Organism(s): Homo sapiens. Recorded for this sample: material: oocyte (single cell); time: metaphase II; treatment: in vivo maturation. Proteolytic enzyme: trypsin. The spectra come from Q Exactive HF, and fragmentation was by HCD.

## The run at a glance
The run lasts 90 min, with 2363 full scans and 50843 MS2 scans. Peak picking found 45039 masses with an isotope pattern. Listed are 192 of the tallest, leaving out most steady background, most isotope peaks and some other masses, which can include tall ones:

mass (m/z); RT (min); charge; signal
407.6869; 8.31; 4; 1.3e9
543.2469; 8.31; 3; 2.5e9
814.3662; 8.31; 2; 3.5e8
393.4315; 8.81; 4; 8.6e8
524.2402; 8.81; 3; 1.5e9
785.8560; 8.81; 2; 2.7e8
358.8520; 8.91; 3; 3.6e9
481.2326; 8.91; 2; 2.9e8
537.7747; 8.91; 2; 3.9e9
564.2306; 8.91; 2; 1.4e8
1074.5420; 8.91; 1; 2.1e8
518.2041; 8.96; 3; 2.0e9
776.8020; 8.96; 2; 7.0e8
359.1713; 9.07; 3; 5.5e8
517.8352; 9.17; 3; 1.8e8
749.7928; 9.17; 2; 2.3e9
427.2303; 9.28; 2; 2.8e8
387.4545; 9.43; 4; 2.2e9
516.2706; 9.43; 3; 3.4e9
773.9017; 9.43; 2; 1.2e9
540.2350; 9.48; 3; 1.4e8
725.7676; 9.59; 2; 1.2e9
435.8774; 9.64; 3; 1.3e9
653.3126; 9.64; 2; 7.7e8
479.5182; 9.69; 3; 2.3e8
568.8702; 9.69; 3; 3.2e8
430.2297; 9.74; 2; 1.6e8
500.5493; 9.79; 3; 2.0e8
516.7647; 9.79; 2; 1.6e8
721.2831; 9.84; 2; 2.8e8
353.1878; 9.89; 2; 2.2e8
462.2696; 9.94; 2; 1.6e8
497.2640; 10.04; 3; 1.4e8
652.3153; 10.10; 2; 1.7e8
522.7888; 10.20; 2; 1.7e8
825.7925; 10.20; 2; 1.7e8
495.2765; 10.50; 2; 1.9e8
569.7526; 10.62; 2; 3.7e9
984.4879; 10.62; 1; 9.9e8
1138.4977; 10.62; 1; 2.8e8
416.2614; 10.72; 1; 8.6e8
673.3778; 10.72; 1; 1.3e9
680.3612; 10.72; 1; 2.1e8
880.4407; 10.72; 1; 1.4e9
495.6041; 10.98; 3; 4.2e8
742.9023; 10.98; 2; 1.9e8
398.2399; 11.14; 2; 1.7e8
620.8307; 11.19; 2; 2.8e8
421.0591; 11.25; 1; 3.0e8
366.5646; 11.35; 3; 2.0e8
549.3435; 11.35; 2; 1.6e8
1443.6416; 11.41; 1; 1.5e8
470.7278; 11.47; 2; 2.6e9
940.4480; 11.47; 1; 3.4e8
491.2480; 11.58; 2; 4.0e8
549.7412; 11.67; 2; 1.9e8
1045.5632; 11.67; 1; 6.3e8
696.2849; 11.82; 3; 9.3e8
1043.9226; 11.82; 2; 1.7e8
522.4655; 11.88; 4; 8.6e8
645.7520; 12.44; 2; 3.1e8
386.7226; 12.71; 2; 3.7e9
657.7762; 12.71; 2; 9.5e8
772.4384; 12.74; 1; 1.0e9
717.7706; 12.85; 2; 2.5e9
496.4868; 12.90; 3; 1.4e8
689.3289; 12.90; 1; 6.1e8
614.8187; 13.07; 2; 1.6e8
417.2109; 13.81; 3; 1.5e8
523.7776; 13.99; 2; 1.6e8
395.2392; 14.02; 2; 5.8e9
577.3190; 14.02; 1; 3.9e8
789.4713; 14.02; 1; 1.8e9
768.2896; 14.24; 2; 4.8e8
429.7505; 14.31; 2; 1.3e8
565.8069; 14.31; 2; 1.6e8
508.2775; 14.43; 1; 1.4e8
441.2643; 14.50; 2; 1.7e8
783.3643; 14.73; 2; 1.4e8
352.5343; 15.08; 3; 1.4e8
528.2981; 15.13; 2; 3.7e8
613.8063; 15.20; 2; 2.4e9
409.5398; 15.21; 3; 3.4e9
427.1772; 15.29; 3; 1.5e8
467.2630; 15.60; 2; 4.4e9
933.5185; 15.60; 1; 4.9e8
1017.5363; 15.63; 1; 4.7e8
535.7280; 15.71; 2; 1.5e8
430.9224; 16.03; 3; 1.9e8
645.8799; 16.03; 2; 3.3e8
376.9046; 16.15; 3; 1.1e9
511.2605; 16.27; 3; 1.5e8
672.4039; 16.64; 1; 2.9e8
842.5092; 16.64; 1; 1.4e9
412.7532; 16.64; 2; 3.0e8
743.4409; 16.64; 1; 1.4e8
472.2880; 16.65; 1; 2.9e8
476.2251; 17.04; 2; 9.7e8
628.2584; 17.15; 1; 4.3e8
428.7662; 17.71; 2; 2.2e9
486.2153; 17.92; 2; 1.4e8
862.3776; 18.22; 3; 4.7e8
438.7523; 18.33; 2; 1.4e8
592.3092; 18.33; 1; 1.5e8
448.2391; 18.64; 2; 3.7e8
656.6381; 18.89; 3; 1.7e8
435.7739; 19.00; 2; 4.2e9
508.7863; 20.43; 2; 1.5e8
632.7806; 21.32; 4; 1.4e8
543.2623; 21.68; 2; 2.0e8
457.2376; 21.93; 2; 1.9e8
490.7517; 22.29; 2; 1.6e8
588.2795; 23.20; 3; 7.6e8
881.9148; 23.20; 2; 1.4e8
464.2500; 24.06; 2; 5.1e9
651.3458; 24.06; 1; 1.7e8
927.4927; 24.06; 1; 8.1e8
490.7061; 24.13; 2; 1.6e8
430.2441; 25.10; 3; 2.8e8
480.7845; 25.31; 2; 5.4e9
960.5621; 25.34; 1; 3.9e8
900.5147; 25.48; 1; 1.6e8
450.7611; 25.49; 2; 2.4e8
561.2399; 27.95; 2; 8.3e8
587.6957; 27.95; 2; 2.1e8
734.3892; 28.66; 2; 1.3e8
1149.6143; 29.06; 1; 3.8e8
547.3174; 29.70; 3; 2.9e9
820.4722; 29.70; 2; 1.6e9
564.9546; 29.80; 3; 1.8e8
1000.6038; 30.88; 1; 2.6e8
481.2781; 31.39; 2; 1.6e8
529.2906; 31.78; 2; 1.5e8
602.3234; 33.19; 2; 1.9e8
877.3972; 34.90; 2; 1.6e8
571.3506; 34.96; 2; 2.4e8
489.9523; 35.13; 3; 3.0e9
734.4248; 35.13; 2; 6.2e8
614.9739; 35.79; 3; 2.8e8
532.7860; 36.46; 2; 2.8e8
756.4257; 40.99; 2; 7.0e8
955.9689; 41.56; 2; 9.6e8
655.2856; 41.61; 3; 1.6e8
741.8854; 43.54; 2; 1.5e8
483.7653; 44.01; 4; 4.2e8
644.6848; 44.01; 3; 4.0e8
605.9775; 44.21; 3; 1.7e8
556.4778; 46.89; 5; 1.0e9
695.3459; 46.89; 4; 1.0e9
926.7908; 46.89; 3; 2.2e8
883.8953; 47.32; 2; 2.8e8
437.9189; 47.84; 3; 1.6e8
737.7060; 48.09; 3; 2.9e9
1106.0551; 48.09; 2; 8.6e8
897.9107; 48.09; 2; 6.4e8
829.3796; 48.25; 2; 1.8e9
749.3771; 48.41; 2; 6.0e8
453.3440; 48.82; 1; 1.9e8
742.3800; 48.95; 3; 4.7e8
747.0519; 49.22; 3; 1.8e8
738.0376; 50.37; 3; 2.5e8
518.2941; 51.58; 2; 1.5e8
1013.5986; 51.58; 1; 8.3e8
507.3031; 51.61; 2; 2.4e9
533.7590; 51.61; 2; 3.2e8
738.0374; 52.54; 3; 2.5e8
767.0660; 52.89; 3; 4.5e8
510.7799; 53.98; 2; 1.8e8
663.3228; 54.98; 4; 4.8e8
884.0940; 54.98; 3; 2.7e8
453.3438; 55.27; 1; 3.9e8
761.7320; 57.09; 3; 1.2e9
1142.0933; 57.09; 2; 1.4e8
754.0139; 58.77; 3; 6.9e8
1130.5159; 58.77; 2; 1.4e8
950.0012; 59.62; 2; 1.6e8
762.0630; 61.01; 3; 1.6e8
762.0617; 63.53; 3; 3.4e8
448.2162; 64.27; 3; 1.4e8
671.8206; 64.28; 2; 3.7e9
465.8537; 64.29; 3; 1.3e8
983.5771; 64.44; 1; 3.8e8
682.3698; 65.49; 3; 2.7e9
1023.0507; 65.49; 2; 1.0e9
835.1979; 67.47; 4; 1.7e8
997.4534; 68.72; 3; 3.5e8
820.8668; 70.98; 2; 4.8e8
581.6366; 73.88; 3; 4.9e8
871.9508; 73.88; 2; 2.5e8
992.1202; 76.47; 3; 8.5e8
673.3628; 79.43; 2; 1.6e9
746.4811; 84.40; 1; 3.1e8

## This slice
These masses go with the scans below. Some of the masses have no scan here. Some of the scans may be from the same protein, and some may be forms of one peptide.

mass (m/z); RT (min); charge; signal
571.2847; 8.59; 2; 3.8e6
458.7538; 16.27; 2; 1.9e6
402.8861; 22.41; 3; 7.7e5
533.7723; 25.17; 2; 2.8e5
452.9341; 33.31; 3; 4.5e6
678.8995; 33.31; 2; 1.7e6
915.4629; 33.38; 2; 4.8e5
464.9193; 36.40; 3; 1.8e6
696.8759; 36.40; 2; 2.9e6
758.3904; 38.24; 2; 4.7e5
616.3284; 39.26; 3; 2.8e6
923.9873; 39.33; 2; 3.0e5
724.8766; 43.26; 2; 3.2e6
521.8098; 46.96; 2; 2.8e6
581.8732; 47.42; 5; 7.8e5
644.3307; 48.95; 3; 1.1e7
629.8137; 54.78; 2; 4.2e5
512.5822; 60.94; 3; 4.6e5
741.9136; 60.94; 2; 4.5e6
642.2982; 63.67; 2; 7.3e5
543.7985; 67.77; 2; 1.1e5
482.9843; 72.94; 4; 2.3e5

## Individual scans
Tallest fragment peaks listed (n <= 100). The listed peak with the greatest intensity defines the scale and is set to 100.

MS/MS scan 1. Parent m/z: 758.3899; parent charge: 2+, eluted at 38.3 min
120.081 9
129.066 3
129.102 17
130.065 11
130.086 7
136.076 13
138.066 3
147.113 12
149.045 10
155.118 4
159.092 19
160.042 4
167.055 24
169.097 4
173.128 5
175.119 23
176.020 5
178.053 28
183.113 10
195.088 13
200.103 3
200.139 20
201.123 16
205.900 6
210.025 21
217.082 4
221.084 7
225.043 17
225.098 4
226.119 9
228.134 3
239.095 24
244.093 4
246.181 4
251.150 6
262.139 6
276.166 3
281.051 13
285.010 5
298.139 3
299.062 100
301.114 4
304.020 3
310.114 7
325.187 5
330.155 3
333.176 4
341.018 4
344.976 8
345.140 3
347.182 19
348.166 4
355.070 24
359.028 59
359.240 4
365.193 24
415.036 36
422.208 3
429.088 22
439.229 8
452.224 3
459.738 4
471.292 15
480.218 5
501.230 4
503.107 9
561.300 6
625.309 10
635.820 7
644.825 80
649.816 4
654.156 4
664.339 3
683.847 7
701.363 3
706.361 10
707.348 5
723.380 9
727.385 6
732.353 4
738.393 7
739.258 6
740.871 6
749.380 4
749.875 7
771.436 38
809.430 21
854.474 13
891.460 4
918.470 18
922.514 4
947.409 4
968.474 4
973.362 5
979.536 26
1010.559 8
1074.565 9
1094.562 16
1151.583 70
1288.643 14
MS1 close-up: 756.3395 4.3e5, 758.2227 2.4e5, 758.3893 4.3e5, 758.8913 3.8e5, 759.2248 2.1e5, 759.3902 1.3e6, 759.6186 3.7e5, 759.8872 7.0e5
Suggested sequence: NLHGDGIALWYTR
Estimated confidence: secure, 99%
Ion assignments:
- 175.119: y1
- 276.166: y2
- 439.229: y3
- 625.309: y4
- 738.393: y5
- 809.430: y6
- 922.514: y7
- 979.536: y8
- 1094.562: y9
- 1151.583: y10
- 1288.643: y11
- 644.825: y11 2+
- 701.363: y12 2+
- 228.134: b2
- 365.193: b3
- 707.348: b7
- 891.460: b9
- 635.820: y11-H2O 2+
- 347.182: b3-H2O
- 348.166: b3-NH3
- 200.139: a2
- 749.380: prec-H2O 2+
- 749.875: prec-NH3 2+
- 310.114: internal-HGD
- 136.076: Imm-Y
- 159.092: Imm-W
Probable co-eluting peptide: VTDQGVM[Oxidation]PLSDALR/2 at m/z 759.39, with b2 201.123, y3 359.240, b5 501.230, y5 561.300, y7 771.436, y8 918.470, y10 1074.565

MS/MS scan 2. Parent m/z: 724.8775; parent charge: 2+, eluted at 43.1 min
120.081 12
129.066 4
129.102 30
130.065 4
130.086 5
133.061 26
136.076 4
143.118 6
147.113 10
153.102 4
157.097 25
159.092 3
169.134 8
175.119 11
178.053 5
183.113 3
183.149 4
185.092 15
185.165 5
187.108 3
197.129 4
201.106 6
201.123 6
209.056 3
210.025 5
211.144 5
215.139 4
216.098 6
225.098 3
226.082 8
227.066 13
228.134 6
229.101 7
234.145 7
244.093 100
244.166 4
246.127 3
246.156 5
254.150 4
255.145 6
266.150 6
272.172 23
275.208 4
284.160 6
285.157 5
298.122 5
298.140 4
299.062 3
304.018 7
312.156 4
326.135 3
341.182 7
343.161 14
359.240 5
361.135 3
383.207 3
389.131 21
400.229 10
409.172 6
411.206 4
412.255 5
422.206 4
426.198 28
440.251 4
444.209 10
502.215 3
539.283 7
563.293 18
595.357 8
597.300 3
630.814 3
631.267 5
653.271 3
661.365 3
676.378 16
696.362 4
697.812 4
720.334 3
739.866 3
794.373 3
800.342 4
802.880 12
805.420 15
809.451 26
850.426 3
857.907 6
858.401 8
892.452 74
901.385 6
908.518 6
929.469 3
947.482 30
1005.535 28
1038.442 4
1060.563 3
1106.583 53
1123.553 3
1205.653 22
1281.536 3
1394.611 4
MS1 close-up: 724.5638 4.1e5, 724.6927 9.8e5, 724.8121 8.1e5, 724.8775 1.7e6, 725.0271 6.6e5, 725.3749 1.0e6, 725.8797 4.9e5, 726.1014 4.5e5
Suggested sequence: DQVTISEIYQPR
Estimated confidence: secure, 99%
Ion assignments:
- 175.119: y1
- 272.172: y2
- 400.229: y3
- 563.293: y4
- 676.378: y5
- 805.420: y6
- 892.452: y7
- 1005.535: y8
- 1106.583: y9
- 1205.653: y10
- 244.093: b2
- 343.161: b3
- 444.209: b4
- 255.145: y2-NH3
- 383.207: y3-NH3
- 226.082: b2-H2O
- 227.066: b2-NH3
- 326.135: b3-NH3
- 426.198: b4-H2O
- 539.283: b5-H2O
- 216.098: a2
- 183.113: internal-VT-H2O
- 197.129: internal-TI-H2O
- 201.123: internal-VT
- 215.139: internal-TI
- 228.134: internal-QV
- 136.076: Imm-Y
Probable co-eluting peptide: SPVGVQPILNEHTFC[Carbamidomethyl]AGMSK/3 at m/z 724.69, with y1 147.113, b2 185.092, y2 234.145, b3 284.160, b4 341.182, y4 422.206, b5 440.251, y6 653.271, y7 800.342, y8 901.385, y9 1038.442, y11 1281.536, y12 1394.611

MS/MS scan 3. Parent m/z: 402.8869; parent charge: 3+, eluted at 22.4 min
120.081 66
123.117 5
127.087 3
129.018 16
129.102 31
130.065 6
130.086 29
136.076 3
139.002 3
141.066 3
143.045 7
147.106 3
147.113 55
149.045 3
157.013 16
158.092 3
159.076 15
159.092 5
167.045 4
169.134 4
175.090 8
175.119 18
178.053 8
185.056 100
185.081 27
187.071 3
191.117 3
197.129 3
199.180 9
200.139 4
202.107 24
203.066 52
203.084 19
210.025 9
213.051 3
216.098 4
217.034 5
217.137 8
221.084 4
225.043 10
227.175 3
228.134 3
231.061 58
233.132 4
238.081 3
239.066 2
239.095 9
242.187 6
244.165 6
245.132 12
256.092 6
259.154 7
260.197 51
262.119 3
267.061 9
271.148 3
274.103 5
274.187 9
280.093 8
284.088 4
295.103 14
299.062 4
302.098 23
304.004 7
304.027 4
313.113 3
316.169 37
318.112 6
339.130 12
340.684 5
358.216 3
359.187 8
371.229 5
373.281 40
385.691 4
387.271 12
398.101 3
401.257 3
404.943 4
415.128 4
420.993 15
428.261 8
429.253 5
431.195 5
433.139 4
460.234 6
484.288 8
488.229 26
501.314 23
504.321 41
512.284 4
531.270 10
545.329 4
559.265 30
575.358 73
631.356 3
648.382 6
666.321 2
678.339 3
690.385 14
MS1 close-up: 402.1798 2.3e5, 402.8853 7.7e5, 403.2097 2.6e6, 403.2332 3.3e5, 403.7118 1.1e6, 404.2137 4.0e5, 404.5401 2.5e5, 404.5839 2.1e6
Suggested sequence: RAMEAFNLVR
Estimated confidence: secure, 99%
Ion assignments:
- 175.119: y1
- 274.187: y2
- 387.271: y3
- 501.314: y4
- 648.382: y5
- 359.187: b3
- 488.229: b4
- 559.265: b5
- 158.092: y1-NH3
- 484.288: y4-NH3
- 631.356: y5-NH3
- 460.234: a4
- 531.270: a5
- 120.081: Imm-F
Probable co-eluting peptide: DDAMLLK/2 at m/z 403.21, with y1 147.113, b2 231.061, y2 260.197, b3 302.098, y3 373.281, b4 433.139, y4 504.321, y5 575.358, y6 690.385

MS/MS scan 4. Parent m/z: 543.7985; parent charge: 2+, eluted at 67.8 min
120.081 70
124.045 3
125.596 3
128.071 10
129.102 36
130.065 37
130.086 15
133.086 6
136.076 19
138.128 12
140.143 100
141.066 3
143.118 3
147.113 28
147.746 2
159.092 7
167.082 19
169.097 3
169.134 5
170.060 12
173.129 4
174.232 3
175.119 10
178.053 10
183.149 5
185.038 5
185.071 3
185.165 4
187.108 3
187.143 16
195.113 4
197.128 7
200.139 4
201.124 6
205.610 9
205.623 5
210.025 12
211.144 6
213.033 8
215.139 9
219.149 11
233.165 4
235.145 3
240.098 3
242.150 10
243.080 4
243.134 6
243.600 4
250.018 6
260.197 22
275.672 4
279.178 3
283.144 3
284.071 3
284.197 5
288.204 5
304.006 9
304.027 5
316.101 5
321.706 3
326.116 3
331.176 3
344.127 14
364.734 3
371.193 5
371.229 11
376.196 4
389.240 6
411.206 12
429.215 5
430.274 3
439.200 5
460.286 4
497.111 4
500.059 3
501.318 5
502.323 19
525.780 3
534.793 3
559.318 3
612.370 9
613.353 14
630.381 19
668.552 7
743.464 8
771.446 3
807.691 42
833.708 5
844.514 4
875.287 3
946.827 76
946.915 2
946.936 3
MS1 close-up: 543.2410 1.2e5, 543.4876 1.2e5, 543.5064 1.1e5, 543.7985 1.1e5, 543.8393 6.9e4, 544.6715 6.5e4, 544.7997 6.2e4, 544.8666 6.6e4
Suggested sequence: [Gln->pyro-Glu]-QMTLQLELK
Estimated confidence: secure, 99%
Ion assignments:
- 147.113: y1
- 260.197: y2
- 389.240: y3
- 502.323: y4
- 630.381: y5
- 743.464: y6
- 844.514: y7
- 243.080: b2
- 344.127: b3
- 129.102: y1-H2O
- 130.086: y1-NH3
- 371.229: y3-H2O
- 612.370: y5-H2O
- 613.353: y5-NH3
- 326.116: b3-H2O
- 439.200: b4-H2O
- 534.793: prec-H2O 2+

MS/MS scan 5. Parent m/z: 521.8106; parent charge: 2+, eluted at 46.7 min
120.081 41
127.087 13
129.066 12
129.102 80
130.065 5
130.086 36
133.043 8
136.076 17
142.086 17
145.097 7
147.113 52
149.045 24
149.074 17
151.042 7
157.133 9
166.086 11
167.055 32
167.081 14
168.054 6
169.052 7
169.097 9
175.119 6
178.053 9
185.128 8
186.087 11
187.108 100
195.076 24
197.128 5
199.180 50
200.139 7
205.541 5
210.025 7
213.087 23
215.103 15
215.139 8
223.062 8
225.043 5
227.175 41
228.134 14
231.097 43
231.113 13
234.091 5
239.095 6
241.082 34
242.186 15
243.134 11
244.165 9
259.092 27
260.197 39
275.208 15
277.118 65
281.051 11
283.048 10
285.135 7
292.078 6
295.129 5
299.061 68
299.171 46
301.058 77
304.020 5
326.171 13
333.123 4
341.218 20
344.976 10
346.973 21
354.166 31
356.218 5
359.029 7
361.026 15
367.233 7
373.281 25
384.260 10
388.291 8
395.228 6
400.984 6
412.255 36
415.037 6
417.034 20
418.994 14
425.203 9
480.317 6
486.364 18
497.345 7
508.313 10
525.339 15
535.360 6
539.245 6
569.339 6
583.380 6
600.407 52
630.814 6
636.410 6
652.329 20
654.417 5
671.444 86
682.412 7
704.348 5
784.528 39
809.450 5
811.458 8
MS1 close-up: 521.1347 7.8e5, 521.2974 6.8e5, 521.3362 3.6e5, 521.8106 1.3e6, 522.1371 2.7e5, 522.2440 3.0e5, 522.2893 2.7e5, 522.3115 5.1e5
Suggested sequence: EELANLLIK
Estimated confidence: secure, 99%
Ion assignments:
- 147.113: y1
- 260.197: y2
- 373.281: y3
- 486.364: y4
- 600.407: y5
- 671.444: y6
- 784.528: y7
- 259.092: b2
- 129.102: y1-H2O
- 130.086: y1-NH3
- 242.186: y2-H2O
- 583.380: y5-NH3
- 654.417: y6-NH3
- 241.082: b2-H2O
- 354.166: b3-H2O
- 425.203: b4-H2O
- 539.245: b5-H2O
- 652.329: b6-H2O
- 231.097: a2
- 299.171: internal-LAN
- 341.218: internal-NLL
- 412.255: internal-LANL

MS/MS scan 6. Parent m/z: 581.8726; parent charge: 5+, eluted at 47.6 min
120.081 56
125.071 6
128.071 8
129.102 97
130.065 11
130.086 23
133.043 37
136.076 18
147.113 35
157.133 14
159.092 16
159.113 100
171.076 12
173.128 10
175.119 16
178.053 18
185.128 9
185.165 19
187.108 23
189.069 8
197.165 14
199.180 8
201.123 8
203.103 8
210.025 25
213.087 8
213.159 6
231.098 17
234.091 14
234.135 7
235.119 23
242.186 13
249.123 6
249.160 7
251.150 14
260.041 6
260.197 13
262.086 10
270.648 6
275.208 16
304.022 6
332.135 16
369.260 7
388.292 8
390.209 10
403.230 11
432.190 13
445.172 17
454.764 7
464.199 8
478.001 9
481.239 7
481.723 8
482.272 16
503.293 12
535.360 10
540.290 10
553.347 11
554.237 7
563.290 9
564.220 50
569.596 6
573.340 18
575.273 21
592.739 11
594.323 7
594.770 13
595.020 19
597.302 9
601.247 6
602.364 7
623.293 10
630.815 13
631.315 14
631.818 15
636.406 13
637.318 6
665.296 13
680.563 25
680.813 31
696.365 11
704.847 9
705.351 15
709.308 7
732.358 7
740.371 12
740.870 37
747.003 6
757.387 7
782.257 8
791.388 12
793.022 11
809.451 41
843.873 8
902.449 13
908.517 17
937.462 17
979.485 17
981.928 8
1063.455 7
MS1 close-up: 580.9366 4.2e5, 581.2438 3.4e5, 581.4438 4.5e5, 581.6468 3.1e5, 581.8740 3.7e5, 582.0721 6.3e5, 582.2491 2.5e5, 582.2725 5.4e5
Suggested sequence: SVTEIHLYFEEEVKQEEC[Carbamidomethyl]DHLDR
Estimated confidence: probable, 90%
Ion assignments:
- 175.119: y1
- 403.230: y3
- 540.290: y4
- 270.648: y4 2+
- 601.247: y9 2+
- 665.296: y10 2+
- 843.873: y13 2+
- 981.928: y15 2+
- 1063.455: y16 2+
- 709.308: y16 3+
- 747.003: y17 3+
- 187.108: b2
- 592.739: y9-NH3 2+
- 159.113: a2
- 481.239: internal-TEIH
- 120.081: Imm-F
- 133.043: Imm-C(cam)
- 136.076: Imm-Y
Probable co-eluting peptide: ALDDFVLGSAR/2 at m/z 582.31, with b2 185.128, y4 390.209, y5 503.293, y6 602.364, y9 979.485

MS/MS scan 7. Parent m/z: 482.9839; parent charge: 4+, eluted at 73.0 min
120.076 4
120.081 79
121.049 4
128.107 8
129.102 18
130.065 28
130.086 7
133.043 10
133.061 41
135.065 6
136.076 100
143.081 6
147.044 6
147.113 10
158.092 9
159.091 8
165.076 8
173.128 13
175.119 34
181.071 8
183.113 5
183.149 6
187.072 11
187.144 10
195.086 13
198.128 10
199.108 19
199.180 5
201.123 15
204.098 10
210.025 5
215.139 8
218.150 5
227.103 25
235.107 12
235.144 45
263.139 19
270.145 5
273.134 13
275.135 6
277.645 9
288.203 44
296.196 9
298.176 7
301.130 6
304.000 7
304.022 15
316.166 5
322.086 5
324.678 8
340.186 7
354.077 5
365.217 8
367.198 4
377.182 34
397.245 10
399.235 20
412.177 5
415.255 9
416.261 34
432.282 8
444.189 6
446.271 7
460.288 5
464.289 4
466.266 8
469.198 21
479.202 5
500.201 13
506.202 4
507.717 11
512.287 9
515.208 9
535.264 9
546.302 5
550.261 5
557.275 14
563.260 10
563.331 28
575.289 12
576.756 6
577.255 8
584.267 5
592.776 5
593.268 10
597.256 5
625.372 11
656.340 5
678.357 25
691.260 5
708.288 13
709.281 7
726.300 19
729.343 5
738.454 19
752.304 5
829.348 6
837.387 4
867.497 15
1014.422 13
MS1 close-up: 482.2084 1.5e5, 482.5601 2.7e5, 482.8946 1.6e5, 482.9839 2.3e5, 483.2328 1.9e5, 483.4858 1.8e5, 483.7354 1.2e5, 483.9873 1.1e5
Suggested sequence: VTLTC[Carbamidomethyl]VAPLSGVDFQLR, carrying an iron(III) ion in place of three protons (+52.911 Da) at an undetermined site
Estimated confidence: probable, 90%
Ion assignments:
- 175.119: y1
- 288.203: y2
- 416.261: y3
- 563.331: y4
- 201.123: b2
- 415.255: b4
- 575.289: b5
- 158.092: y1-NH3
- 399.235: y3-NH3
- 546.302: y4-NH3
- 183.113: b2-H2O
- 296.196: b3-H2O
- 397.245: b4-H2O
- 557.275: b5-H2O
- 656.340: b6-H2O
- 173.128: a2
- 298.176: internal-PLS
- 120.081: Imm-F
- 133.043: Imm-C(cam)

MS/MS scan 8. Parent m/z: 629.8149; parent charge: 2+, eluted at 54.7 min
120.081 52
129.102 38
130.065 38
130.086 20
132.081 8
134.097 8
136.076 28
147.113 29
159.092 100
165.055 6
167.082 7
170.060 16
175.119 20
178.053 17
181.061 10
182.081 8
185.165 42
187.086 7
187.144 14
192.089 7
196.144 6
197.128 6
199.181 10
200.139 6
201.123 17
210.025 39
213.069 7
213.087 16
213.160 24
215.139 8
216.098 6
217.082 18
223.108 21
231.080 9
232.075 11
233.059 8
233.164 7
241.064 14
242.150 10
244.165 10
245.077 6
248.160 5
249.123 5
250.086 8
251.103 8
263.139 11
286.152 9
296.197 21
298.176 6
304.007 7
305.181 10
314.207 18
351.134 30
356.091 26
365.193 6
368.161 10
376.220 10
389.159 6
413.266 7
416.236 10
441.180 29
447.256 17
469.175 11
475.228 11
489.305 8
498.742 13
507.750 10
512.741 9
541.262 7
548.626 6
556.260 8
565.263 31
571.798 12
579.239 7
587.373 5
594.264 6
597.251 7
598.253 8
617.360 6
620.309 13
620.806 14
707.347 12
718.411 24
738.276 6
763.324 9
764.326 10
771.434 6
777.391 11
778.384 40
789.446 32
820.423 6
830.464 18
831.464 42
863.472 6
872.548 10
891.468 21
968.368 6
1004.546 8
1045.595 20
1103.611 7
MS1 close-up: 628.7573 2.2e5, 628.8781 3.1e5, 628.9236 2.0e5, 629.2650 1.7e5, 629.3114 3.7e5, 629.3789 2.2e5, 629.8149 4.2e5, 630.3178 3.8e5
Against scan 1, this peptide measures about 257.15 Da lighter. Shared peaks include that scan's b3, b7 and b9. Shifted by that mass: that scan's y3 to 182.081 (y1 here), y4 to 368.161 (y2 here).
Suggested sequence: NLHGDGIALWY
Estimated confidence: favoured, 70%
Other candidates: NLHGDGLAIWY - outside chance, 10%
Ion assignments (first sequence):
- 182.081: y1
- 368.161: y2
- 365.193: b3
- 594.264: b6
- 707.347: b7
- 778.384: b8
- 891.468: b9
- 200.139: a2
- 863.472: a9
- 620.806: prec-H2O 2+
- 136.076: Imm-Y
- 159.092: Imm-W

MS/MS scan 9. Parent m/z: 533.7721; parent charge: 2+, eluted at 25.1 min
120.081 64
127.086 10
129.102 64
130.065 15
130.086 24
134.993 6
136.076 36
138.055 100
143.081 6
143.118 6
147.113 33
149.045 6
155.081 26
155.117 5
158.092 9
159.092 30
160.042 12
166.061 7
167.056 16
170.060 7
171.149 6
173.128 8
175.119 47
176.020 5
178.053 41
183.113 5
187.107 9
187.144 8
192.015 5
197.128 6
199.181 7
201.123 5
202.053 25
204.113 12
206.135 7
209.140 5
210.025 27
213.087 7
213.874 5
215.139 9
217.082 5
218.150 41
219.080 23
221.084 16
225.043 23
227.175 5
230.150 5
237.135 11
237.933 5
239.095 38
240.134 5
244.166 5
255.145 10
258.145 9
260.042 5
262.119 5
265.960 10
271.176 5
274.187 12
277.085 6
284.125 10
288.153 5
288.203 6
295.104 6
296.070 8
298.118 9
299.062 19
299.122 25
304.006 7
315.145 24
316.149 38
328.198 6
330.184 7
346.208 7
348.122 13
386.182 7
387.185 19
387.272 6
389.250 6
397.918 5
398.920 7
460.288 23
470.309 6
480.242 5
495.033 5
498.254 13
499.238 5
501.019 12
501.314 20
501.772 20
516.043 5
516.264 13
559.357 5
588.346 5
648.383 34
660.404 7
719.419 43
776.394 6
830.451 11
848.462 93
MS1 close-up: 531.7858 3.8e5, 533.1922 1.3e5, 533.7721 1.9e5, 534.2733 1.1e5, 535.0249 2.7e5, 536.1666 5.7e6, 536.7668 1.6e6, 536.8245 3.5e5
Against scan 3, the neutral mass is about 140.11 Da lighter. Recurring here: that scan's y1, y2, y3, y4 and y5. Shifted by that mass: that scan's b3 to 219.080 (b2 here), b4 to 348.122 (b3 here).
Suggested sequence: AM[Oxidation]EAFNLVR
Estimated confidence: secure, 99%
Ion assignments:
- 175.119: y1
- 274.187: y2
- 387.272: y3
- 501.314: y4
- 648.383: y5
- 719.419: y6
- 848.462: y7
- 498.254: y8 2+
- 219.080: b2
- 348.122: b3
- 158.092: y1-NH3
- 830.451: y7-H2O
- 155.081: b2-CH4SO
- 284.125: b3-CH4SO
- 501.772: prec-CH4SO 2+
- 120.081: Imm-F

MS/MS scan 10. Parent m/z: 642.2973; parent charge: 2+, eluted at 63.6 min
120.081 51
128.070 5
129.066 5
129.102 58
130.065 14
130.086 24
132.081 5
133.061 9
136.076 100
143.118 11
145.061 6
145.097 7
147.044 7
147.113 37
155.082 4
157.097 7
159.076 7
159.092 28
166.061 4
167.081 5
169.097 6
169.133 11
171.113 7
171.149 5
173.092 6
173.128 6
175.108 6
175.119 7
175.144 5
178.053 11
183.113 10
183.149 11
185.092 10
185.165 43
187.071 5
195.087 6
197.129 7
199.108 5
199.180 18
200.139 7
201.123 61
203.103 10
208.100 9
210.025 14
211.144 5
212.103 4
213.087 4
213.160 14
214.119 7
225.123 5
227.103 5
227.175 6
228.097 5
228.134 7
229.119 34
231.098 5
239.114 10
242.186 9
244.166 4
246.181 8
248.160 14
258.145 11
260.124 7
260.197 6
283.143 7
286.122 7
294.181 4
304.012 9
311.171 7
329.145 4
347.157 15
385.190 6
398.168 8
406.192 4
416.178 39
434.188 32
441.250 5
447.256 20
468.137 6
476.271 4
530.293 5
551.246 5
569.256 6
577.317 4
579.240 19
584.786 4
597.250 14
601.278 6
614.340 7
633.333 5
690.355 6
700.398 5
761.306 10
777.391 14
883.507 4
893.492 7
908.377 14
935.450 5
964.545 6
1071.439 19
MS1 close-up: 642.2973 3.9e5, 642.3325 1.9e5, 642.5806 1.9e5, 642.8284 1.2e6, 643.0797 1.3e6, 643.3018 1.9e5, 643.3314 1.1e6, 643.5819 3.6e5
Suggested sequence: LVYFC[Carbamidomethyl]C[Carbamidomethyl]FFK
Estimated confidence: probable, 90%
Ion assignments:
- 147.113: y1
- 294.181: y2
- 441.250: y3
- 601.278: y4
- 761.306: y5
- 908.377: y6
- 1071.439: y7
- 213.160: b2
- 129.102: y1-H2O
- 130.086: y1-NH3
- 185.165: a2
- 468.137: internal-FC[Carbamidomethyl]C[Carbamidomethyl]
- 120.081: Imm-F
- 136.076: Imm-Y

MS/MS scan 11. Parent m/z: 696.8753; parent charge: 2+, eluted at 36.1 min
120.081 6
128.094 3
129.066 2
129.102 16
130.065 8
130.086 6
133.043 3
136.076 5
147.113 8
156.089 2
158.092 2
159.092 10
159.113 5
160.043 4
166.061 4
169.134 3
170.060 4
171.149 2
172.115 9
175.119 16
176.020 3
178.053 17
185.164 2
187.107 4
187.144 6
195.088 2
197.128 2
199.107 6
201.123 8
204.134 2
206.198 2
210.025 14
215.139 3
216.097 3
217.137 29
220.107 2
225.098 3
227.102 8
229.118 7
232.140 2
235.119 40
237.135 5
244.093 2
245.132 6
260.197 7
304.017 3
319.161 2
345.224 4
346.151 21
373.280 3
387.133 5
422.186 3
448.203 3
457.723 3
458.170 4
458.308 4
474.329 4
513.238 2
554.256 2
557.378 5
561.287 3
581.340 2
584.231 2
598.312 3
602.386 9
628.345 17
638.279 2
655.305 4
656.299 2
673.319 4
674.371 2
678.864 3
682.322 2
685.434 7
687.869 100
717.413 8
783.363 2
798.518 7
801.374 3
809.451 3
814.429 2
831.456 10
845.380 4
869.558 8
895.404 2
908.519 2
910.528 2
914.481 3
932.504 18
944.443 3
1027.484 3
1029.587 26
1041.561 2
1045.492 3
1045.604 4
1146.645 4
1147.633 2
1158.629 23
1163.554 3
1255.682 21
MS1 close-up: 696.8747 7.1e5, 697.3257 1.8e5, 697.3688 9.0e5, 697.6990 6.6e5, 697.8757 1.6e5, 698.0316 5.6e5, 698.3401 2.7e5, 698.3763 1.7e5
Suggested sequence: HPEC[Carbamidomethyl]ALQVLGLR
Estimated confidence: secure, 99%
Ion assignments:
- 175.119: y1
- 345.224: y3
- 458.308: y4
- 557.378: y5
- 685.434: y6
- 798.518: y7
- 869.558: y8
- 1029.587: y9
- 1158.629: y10
- 1255.682: y11
- 628.345: y11 2+
- 235.119: b2
- 158.092: y1-NH3
- 346.151: b3-H2O
- 687.869: prec-H2O 2+
- 199.107: internal-PE-CO
- 227.102: internal-PE
- 387.133: internal-PEC[Carbamidomethyl]
- 458.170: internal-PEC[Carbamidomethyl]A
- 133.043: Imm-C(cam)
Probable co-eluting peptide: MIQDGKGDVTITNDGATILK/3 at m/z 697.37, with y1 147.113, b2 245.132, y2 260.197, y3 373.280, y4 474.329, y6 602.386, y7 717.413, y8 831.456, b8 845.380, y9 932.504, b9 944.443, b10 1045.492

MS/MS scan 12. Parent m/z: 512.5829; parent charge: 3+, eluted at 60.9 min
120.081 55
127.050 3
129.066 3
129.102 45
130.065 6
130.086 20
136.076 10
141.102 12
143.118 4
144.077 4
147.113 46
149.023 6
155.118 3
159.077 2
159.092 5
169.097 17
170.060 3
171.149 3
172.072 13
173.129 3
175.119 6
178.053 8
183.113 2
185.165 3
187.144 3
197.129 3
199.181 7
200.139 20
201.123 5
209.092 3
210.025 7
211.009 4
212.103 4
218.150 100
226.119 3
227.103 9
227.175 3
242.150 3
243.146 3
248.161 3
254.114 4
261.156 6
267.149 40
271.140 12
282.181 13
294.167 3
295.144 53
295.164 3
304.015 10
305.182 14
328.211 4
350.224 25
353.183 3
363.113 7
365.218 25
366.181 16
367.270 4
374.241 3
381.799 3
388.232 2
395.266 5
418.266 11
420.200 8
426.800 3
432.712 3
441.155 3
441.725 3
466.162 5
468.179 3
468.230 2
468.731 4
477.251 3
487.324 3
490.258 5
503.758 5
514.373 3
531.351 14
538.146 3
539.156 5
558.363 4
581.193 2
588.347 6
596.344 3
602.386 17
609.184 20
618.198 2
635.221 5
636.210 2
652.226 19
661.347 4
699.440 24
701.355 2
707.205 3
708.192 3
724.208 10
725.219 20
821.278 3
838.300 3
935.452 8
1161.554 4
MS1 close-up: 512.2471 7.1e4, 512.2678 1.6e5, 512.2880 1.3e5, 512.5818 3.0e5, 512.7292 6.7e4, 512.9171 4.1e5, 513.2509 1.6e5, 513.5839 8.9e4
Suggested sequence: NGVVDADIPALLGTK, carrying an iron(III) ion in place of three protons (+52.911 Da) at an undetermined site
Estimated confidence: probable, 90%
Ion assignments:
- 147.113: y1
- 248.161: y2
- 305.182: y3
- 418.266: y4
- 531.351: y5
- 602.386: y6
- 699.440: y7
- 350.224: y7 2+
- 172.072: b2
- 271.140: b3
- 538.146: b5
- 609.184: b6
- 724.208: b7
- 129.102: y1-H2O
- 130.086: y1-NH3
- 201.123: y4-NH3 2+
- 254.114: b3-NH3
- 353.183: b4-NH3
- 144.077: a2
- 243.146: a3
- 581.193: a6
- 282.181: internal-IPA
- 395.266: internal-IPAL

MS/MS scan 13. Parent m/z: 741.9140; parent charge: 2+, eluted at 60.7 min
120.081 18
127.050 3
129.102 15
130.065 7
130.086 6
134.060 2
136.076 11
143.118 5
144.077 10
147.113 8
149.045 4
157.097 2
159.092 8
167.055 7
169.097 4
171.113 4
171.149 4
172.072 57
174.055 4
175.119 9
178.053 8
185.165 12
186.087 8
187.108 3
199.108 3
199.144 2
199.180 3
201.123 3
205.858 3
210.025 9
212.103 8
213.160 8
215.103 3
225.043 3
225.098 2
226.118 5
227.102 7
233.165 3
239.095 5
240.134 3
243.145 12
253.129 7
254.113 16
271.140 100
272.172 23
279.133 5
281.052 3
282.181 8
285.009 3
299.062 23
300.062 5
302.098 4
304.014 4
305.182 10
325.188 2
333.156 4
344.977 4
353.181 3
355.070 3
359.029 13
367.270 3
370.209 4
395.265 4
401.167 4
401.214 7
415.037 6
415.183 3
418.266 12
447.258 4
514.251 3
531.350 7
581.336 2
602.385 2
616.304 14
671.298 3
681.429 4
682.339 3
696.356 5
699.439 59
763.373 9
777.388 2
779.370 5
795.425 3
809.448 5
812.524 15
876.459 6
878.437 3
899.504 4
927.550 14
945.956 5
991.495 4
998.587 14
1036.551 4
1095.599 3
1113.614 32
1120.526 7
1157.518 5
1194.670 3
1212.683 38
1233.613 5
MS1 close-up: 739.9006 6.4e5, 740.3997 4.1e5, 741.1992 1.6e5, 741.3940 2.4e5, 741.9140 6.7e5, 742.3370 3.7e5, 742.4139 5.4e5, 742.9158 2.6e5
Against scan 12, this peptide measures about 52.91 Da lighter. The peaks in common include that scan's b2, b3, y1, y3, y4, y5, y6 and y7. Moved by the same mass: scan 12's b7 to 671.298.
Suggested sequence: NGVVDADIPALLGTK
Estimated confidence: secure, 99%
Ion assignments:
- 147.113: y1
- 305.182: y3
- 418.266: y4
- 531.350: y5
- 602.385: y6
- 699.439: y7
- 812.524: y8
- 927.550: y9
- 998.587: y10
- 1113.614: y11
- 1212.683: y12
- 172.072: b2
- 271.140: b3
- 370.209: b4
- 671.298: b7
- 129.102: y1-H2O
- 130.086: y1-NH3
- 681.429: y7-H2O
- 1095.599: y11-H2O
- 1194.670: y12-H2O
- 253.129: b3-H2O
- 254.113: b3-NH3
- 353.181: b4-NH3
- 144.077: a2
- 243.145: a3
- 143.118: internal-LG-CO
- 157.097: internal-GV
- 169.097: internal-PA
- 171.113: internal-LG
- 171.149: internal-VV-CO
- 187.108: internal-VD-CO
- 199.144: internal-VV
- 215.103: internal-VD
- 282.181: internal-IPA
- 302.098: internal-DAD
- 395.265: internal-IPAL
- 401.167: internal-VDAD
- 415.183: internal-DADI

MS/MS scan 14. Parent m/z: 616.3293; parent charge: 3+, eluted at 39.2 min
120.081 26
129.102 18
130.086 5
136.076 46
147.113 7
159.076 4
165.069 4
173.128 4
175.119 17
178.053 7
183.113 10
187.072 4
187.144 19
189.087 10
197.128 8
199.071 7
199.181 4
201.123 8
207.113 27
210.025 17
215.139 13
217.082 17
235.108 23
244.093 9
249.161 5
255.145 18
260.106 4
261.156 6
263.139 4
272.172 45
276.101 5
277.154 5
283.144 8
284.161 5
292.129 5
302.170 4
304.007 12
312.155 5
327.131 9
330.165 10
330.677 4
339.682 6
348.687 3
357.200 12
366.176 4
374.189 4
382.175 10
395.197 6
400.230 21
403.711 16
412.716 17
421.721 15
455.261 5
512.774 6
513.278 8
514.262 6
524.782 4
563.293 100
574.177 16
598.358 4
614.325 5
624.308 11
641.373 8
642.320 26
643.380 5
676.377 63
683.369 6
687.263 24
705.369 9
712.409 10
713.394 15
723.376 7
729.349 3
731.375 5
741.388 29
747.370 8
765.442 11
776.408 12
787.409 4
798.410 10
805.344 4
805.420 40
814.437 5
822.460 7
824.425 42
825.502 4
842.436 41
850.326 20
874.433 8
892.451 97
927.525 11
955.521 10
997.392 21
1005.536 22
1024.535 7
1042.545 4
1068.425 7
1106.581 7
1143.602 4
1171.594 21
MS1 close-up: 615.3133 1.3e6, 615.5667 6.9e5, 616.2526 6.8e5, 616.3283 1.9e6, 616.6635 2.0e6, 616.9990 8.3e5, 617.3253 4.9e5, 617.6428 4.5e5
Against scan 2, the neutral mass is about 398.23 Da heavier. Recurring here: scan 2's y2, y3, y4, y5, y6, y7, y8 and y9. Moved by the same mass: that scan's b2 to 642.320 (b5 here), b3 to 741.388 (b6 here), b4 to 842.436 (b7 here).
Suggested sequence: ELRDQVTISEIYQPR
Estimated confidence: secure, 99%
Ion assignments:
- 175.119: y1
- 272.172: y2
- 400.230: y3
- 563.293: y4
- 676.377: y5
- 805.420: y6
- 892.451: y7
- 1005.536: y8
- 1106.581: y9
- 514.262: b4
- 642.320: b5
- 741.388: b6
- 842.436: b7
- 421.721: b7 2+
- 955.521: b8
- 1042.545: b9
- 1171.594: b10
- 255.145: y2-NH3
- 787.409: y6-H2O
- 874.433: y7-H2O
- 624.308: b5-H2O
- 723.376: b6-H2O
- 824.425: b7-H2O
- 412.716: b7-H2O 2+
- 1024.535: b9-H2O
- 512.774: b9-H2O 2+
- 215.139: a2
- 614.325: a5
- 713.394: a6
- 814.437: a7
- 927.525: a8
- 1143.602: a10
- 173.128: internal-VT-CO
- 183.113: internal-VT-H2O
- 189.087: internal-SE-CO
- 199.071: internal-SE-H2O
- 201.123: internal-VT
- 217.082: internal-SE
- 244.093: internal-DQ
- 249.161: internal-IY-CO
- 277.154: internal-IY
- 284.161: internal-TIS-H2O
- 292.129: internal-YQ
- 302.170: internal-TIS
- 312.155: internal-ISE-H2O
- 330.165: internal-ISE
- 513.278: internal-LRDQ
- 136.076: Imm-Y

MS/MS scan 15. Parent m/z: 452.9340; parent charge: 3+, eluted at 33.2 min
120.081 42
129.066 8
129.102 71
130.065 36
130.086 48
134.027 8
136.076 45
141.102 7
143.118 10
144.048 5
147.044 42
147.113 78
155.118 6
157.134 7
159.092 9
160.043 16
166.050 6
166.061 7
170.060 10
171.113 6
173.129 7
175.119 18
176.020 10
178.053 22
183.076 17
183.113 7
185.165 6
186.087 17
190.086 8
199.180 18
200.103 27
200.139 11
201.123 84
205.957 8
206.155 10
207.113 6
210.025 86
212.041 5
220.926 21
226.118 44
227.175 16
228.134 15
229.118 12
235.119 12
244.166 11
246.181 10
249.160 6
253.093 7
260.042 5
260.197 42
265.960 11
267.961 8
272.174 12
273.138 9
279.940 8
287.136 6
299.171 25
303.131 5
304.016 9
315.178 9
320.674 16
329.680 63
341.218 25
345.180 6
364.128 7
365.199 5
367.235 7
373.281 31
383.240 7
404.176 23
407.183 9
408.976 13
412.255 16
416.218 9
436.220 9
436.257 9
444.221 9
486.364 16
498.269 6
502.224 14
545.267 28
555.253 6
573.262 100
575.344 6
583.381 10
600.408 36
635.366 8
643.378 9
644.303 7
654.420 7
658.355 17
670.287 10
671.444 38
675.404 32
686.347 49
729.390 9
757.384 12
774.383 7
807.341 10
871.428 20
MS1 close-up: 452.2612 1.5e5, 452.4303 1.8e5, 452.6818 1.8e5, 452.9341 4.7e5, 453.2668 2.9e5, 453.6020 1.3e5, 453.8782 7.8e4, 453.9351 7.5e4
Against scan 5, this peptide measures about 314.17 Da heavier. The peaks in common include that scan's y1, y2, y3, y4, y5 and y6. Moved by the same mass: scan 5's b2 to 573.262 (b5 here).
Suggested sequence: ASREELANLLIK
Estimated confidence: secure, 99%
Ion assignments:
- 147.113: y1
- 260.197: y2
- 373.281: y3
- 486.364: y4
- 600.408: y5
- 671.444: y6
- 643.378: y11 2+
- 315.178: b3
- 444.221: b4
- 573.262: b5
- 287.136: b5 2+
- 686.347: b6
- 757.384: b7
- 871.428: b8
- 436.220: b8 2+
- 129.102: y1-H2O
- 130.086: y1-NH3
- 583.381: y5-NH3
- 654.420: y6-NH3
- 555.253: b5-H2O
- 545.267: a5
- 658.355: a6
- 729.390: a7
- 299.171: internal-LAN
- 341.218: internal-NLL
- 412.255: internal-LANL
- 502.224: internal-SREE

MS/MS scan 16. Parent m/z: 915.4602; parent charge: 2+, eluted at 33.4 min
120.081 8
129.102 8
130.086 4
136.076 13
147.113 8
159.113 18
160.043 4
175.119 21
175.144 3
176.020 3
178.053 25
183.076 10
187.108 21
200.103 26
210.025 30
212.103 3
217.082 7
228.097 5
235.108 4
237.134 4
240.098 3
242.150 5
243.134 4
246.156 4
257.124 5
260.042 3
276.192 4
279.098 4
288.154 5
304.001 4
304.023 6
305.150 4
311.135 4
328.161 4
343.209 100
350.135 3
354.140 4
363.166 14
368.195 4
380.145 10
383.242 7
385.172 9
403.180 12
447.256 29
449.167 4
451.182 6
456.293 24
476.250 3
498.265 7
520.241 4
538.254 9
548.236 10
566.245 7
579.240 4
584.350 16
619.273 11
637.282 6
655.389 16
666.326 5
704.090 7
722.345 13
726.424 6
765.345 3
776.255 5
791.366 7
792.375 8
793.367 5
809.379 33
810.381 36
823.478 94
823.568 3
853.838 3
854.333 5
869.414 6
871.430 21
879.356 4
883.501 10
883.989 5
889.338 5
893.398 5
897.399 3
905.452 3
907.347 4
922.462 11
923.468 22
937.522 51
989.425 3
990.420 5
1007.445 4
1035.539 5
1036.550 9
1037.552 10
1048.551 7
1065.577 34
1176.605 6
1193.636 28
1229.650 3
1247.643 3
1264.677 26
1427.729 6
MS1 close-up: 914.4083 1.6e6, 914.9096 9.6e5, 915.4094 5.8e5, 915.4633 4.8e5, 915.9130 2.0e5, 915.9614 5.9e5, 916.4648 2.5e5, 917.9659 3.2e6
Suggested sequence: SVTDYAQQNPAAQIPAR
Estimated confidence: secure, 99%
Ion assignments:
- 175.119: y1
- 246.156: y2
- 343.209: y3
- 456.293: y4
- 584.350: y5
- 655.389: y6
- 726.424: y7
- 823.478: y8
- 937.522: y9
- 1065.577: y10
- 1193.636: y11
- 1264.677: y12
- 1427.729: y13
- 187.108: b2
- 288.154: b3
- 403.180: b4
- 566.245: b5
- 637.282: b6
- 765.345: b7
- 893.398: b8
- 1007.445: b9
- 1048.551: y10-NH3
- 1176.605: y11-NH3
- 1247.643: y12-NH3
- 385.172: b4-H2O
- 548.236: b5-H2O
- 619.273: b6-H2O
- 989.425: b9-H2O
- 990.420: b9-NH3
- 159.113: a2
- 538.254: a5
- 200.103: internal-AQ
- 212.103: internal-NP
- 217.082: internal-TD
- 235.108: internal-YA
- 242.150: internal-QI
- 257.124: internal-QQ
- 279.098: internal-DY
- 328.161: internal-AQQ
- 350.135: internal-DYA
- 363.166: internal-YAQ
- 368.195: internal-PAAQ
- 380.145: internal-TDY
- 451.182: internal-TDYA
- 136.076: Imm-Y

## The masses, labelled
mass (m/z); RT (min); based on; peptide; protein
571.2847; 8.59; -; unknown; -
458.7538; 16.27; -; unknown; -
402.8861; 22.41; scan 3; RAMEAFNLVR; NLRP4
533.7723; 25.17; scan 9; AM[Oxidation]EAFNLVR; NLRP4
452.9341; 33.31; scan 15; ASREELANLLIK; NLRP4
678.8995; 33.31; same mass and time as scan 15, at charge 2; ASREELANLLIK; NLRP4
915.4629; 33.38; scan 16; SVTDYAQQNPAAQIPAR; a variant or close relative of MYO6
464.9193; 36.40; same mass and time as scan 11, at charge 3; HPEC[Carbamidomethyl]ALQVLGLR; NLRP4
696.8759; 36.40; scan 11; HPEC[Carbamidomethyl]ALQVLGLR; NLRP4
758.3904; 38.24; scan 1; NLHGDGIALWYTR; LMAN2
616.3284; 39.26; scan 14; ELRDQVTISEIYQPR; NLRP4
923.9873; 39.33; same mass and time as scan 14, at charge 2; ELRDQVTISEIYQPR; NLRP4
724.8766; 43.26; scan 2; DQVTISEIYQPR; NLRP4
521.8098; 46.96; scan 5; EELANLLIK; NLRP4
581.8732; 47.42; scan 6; SVTEIHLYFEEEVKQEEC[Carbamidomethyl]DHLDR; NLRP4
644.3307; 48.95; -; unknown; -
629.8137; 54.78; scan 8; NLHGDGIALWY (uncertain); LMAN2 (or a close relative), if the peptide is right
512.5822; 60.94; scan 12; NGVVDADIPALLGTK plus an iron(III) ion in place of three protons (+52.911 Da), site not determined; NLRP4
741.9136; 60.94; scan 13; NGVVDADIPALLGTK; NLRP4
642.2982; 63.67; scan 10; LVYFC[Carbamidomethyl]C[Carbamidomethyl]FFK; NLRP4
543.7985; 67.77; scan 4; [Gln->pyro-Glu]-QMTLQLELK; NLRP4
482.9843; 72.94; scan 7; VTLTC[Carbamidomethyl]VAPLSGVDFQLR with an iron(III) ion in place of three protons (+52.911 Da) (unlocalised); A1BG

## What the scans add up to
- Scans 2, 3, 4, 5, 6, 9, 10, 11, 12, 13, 14 and 15: 11 peptides of NACHT, LRR and PYD domains-containing protein 4 (NLRP4, Q96MN2). These scans cover residues 32-40, 50-61, 115-137, 286-300, 308-316, 320-329, 422-436 and 947-958 of its 994 residues.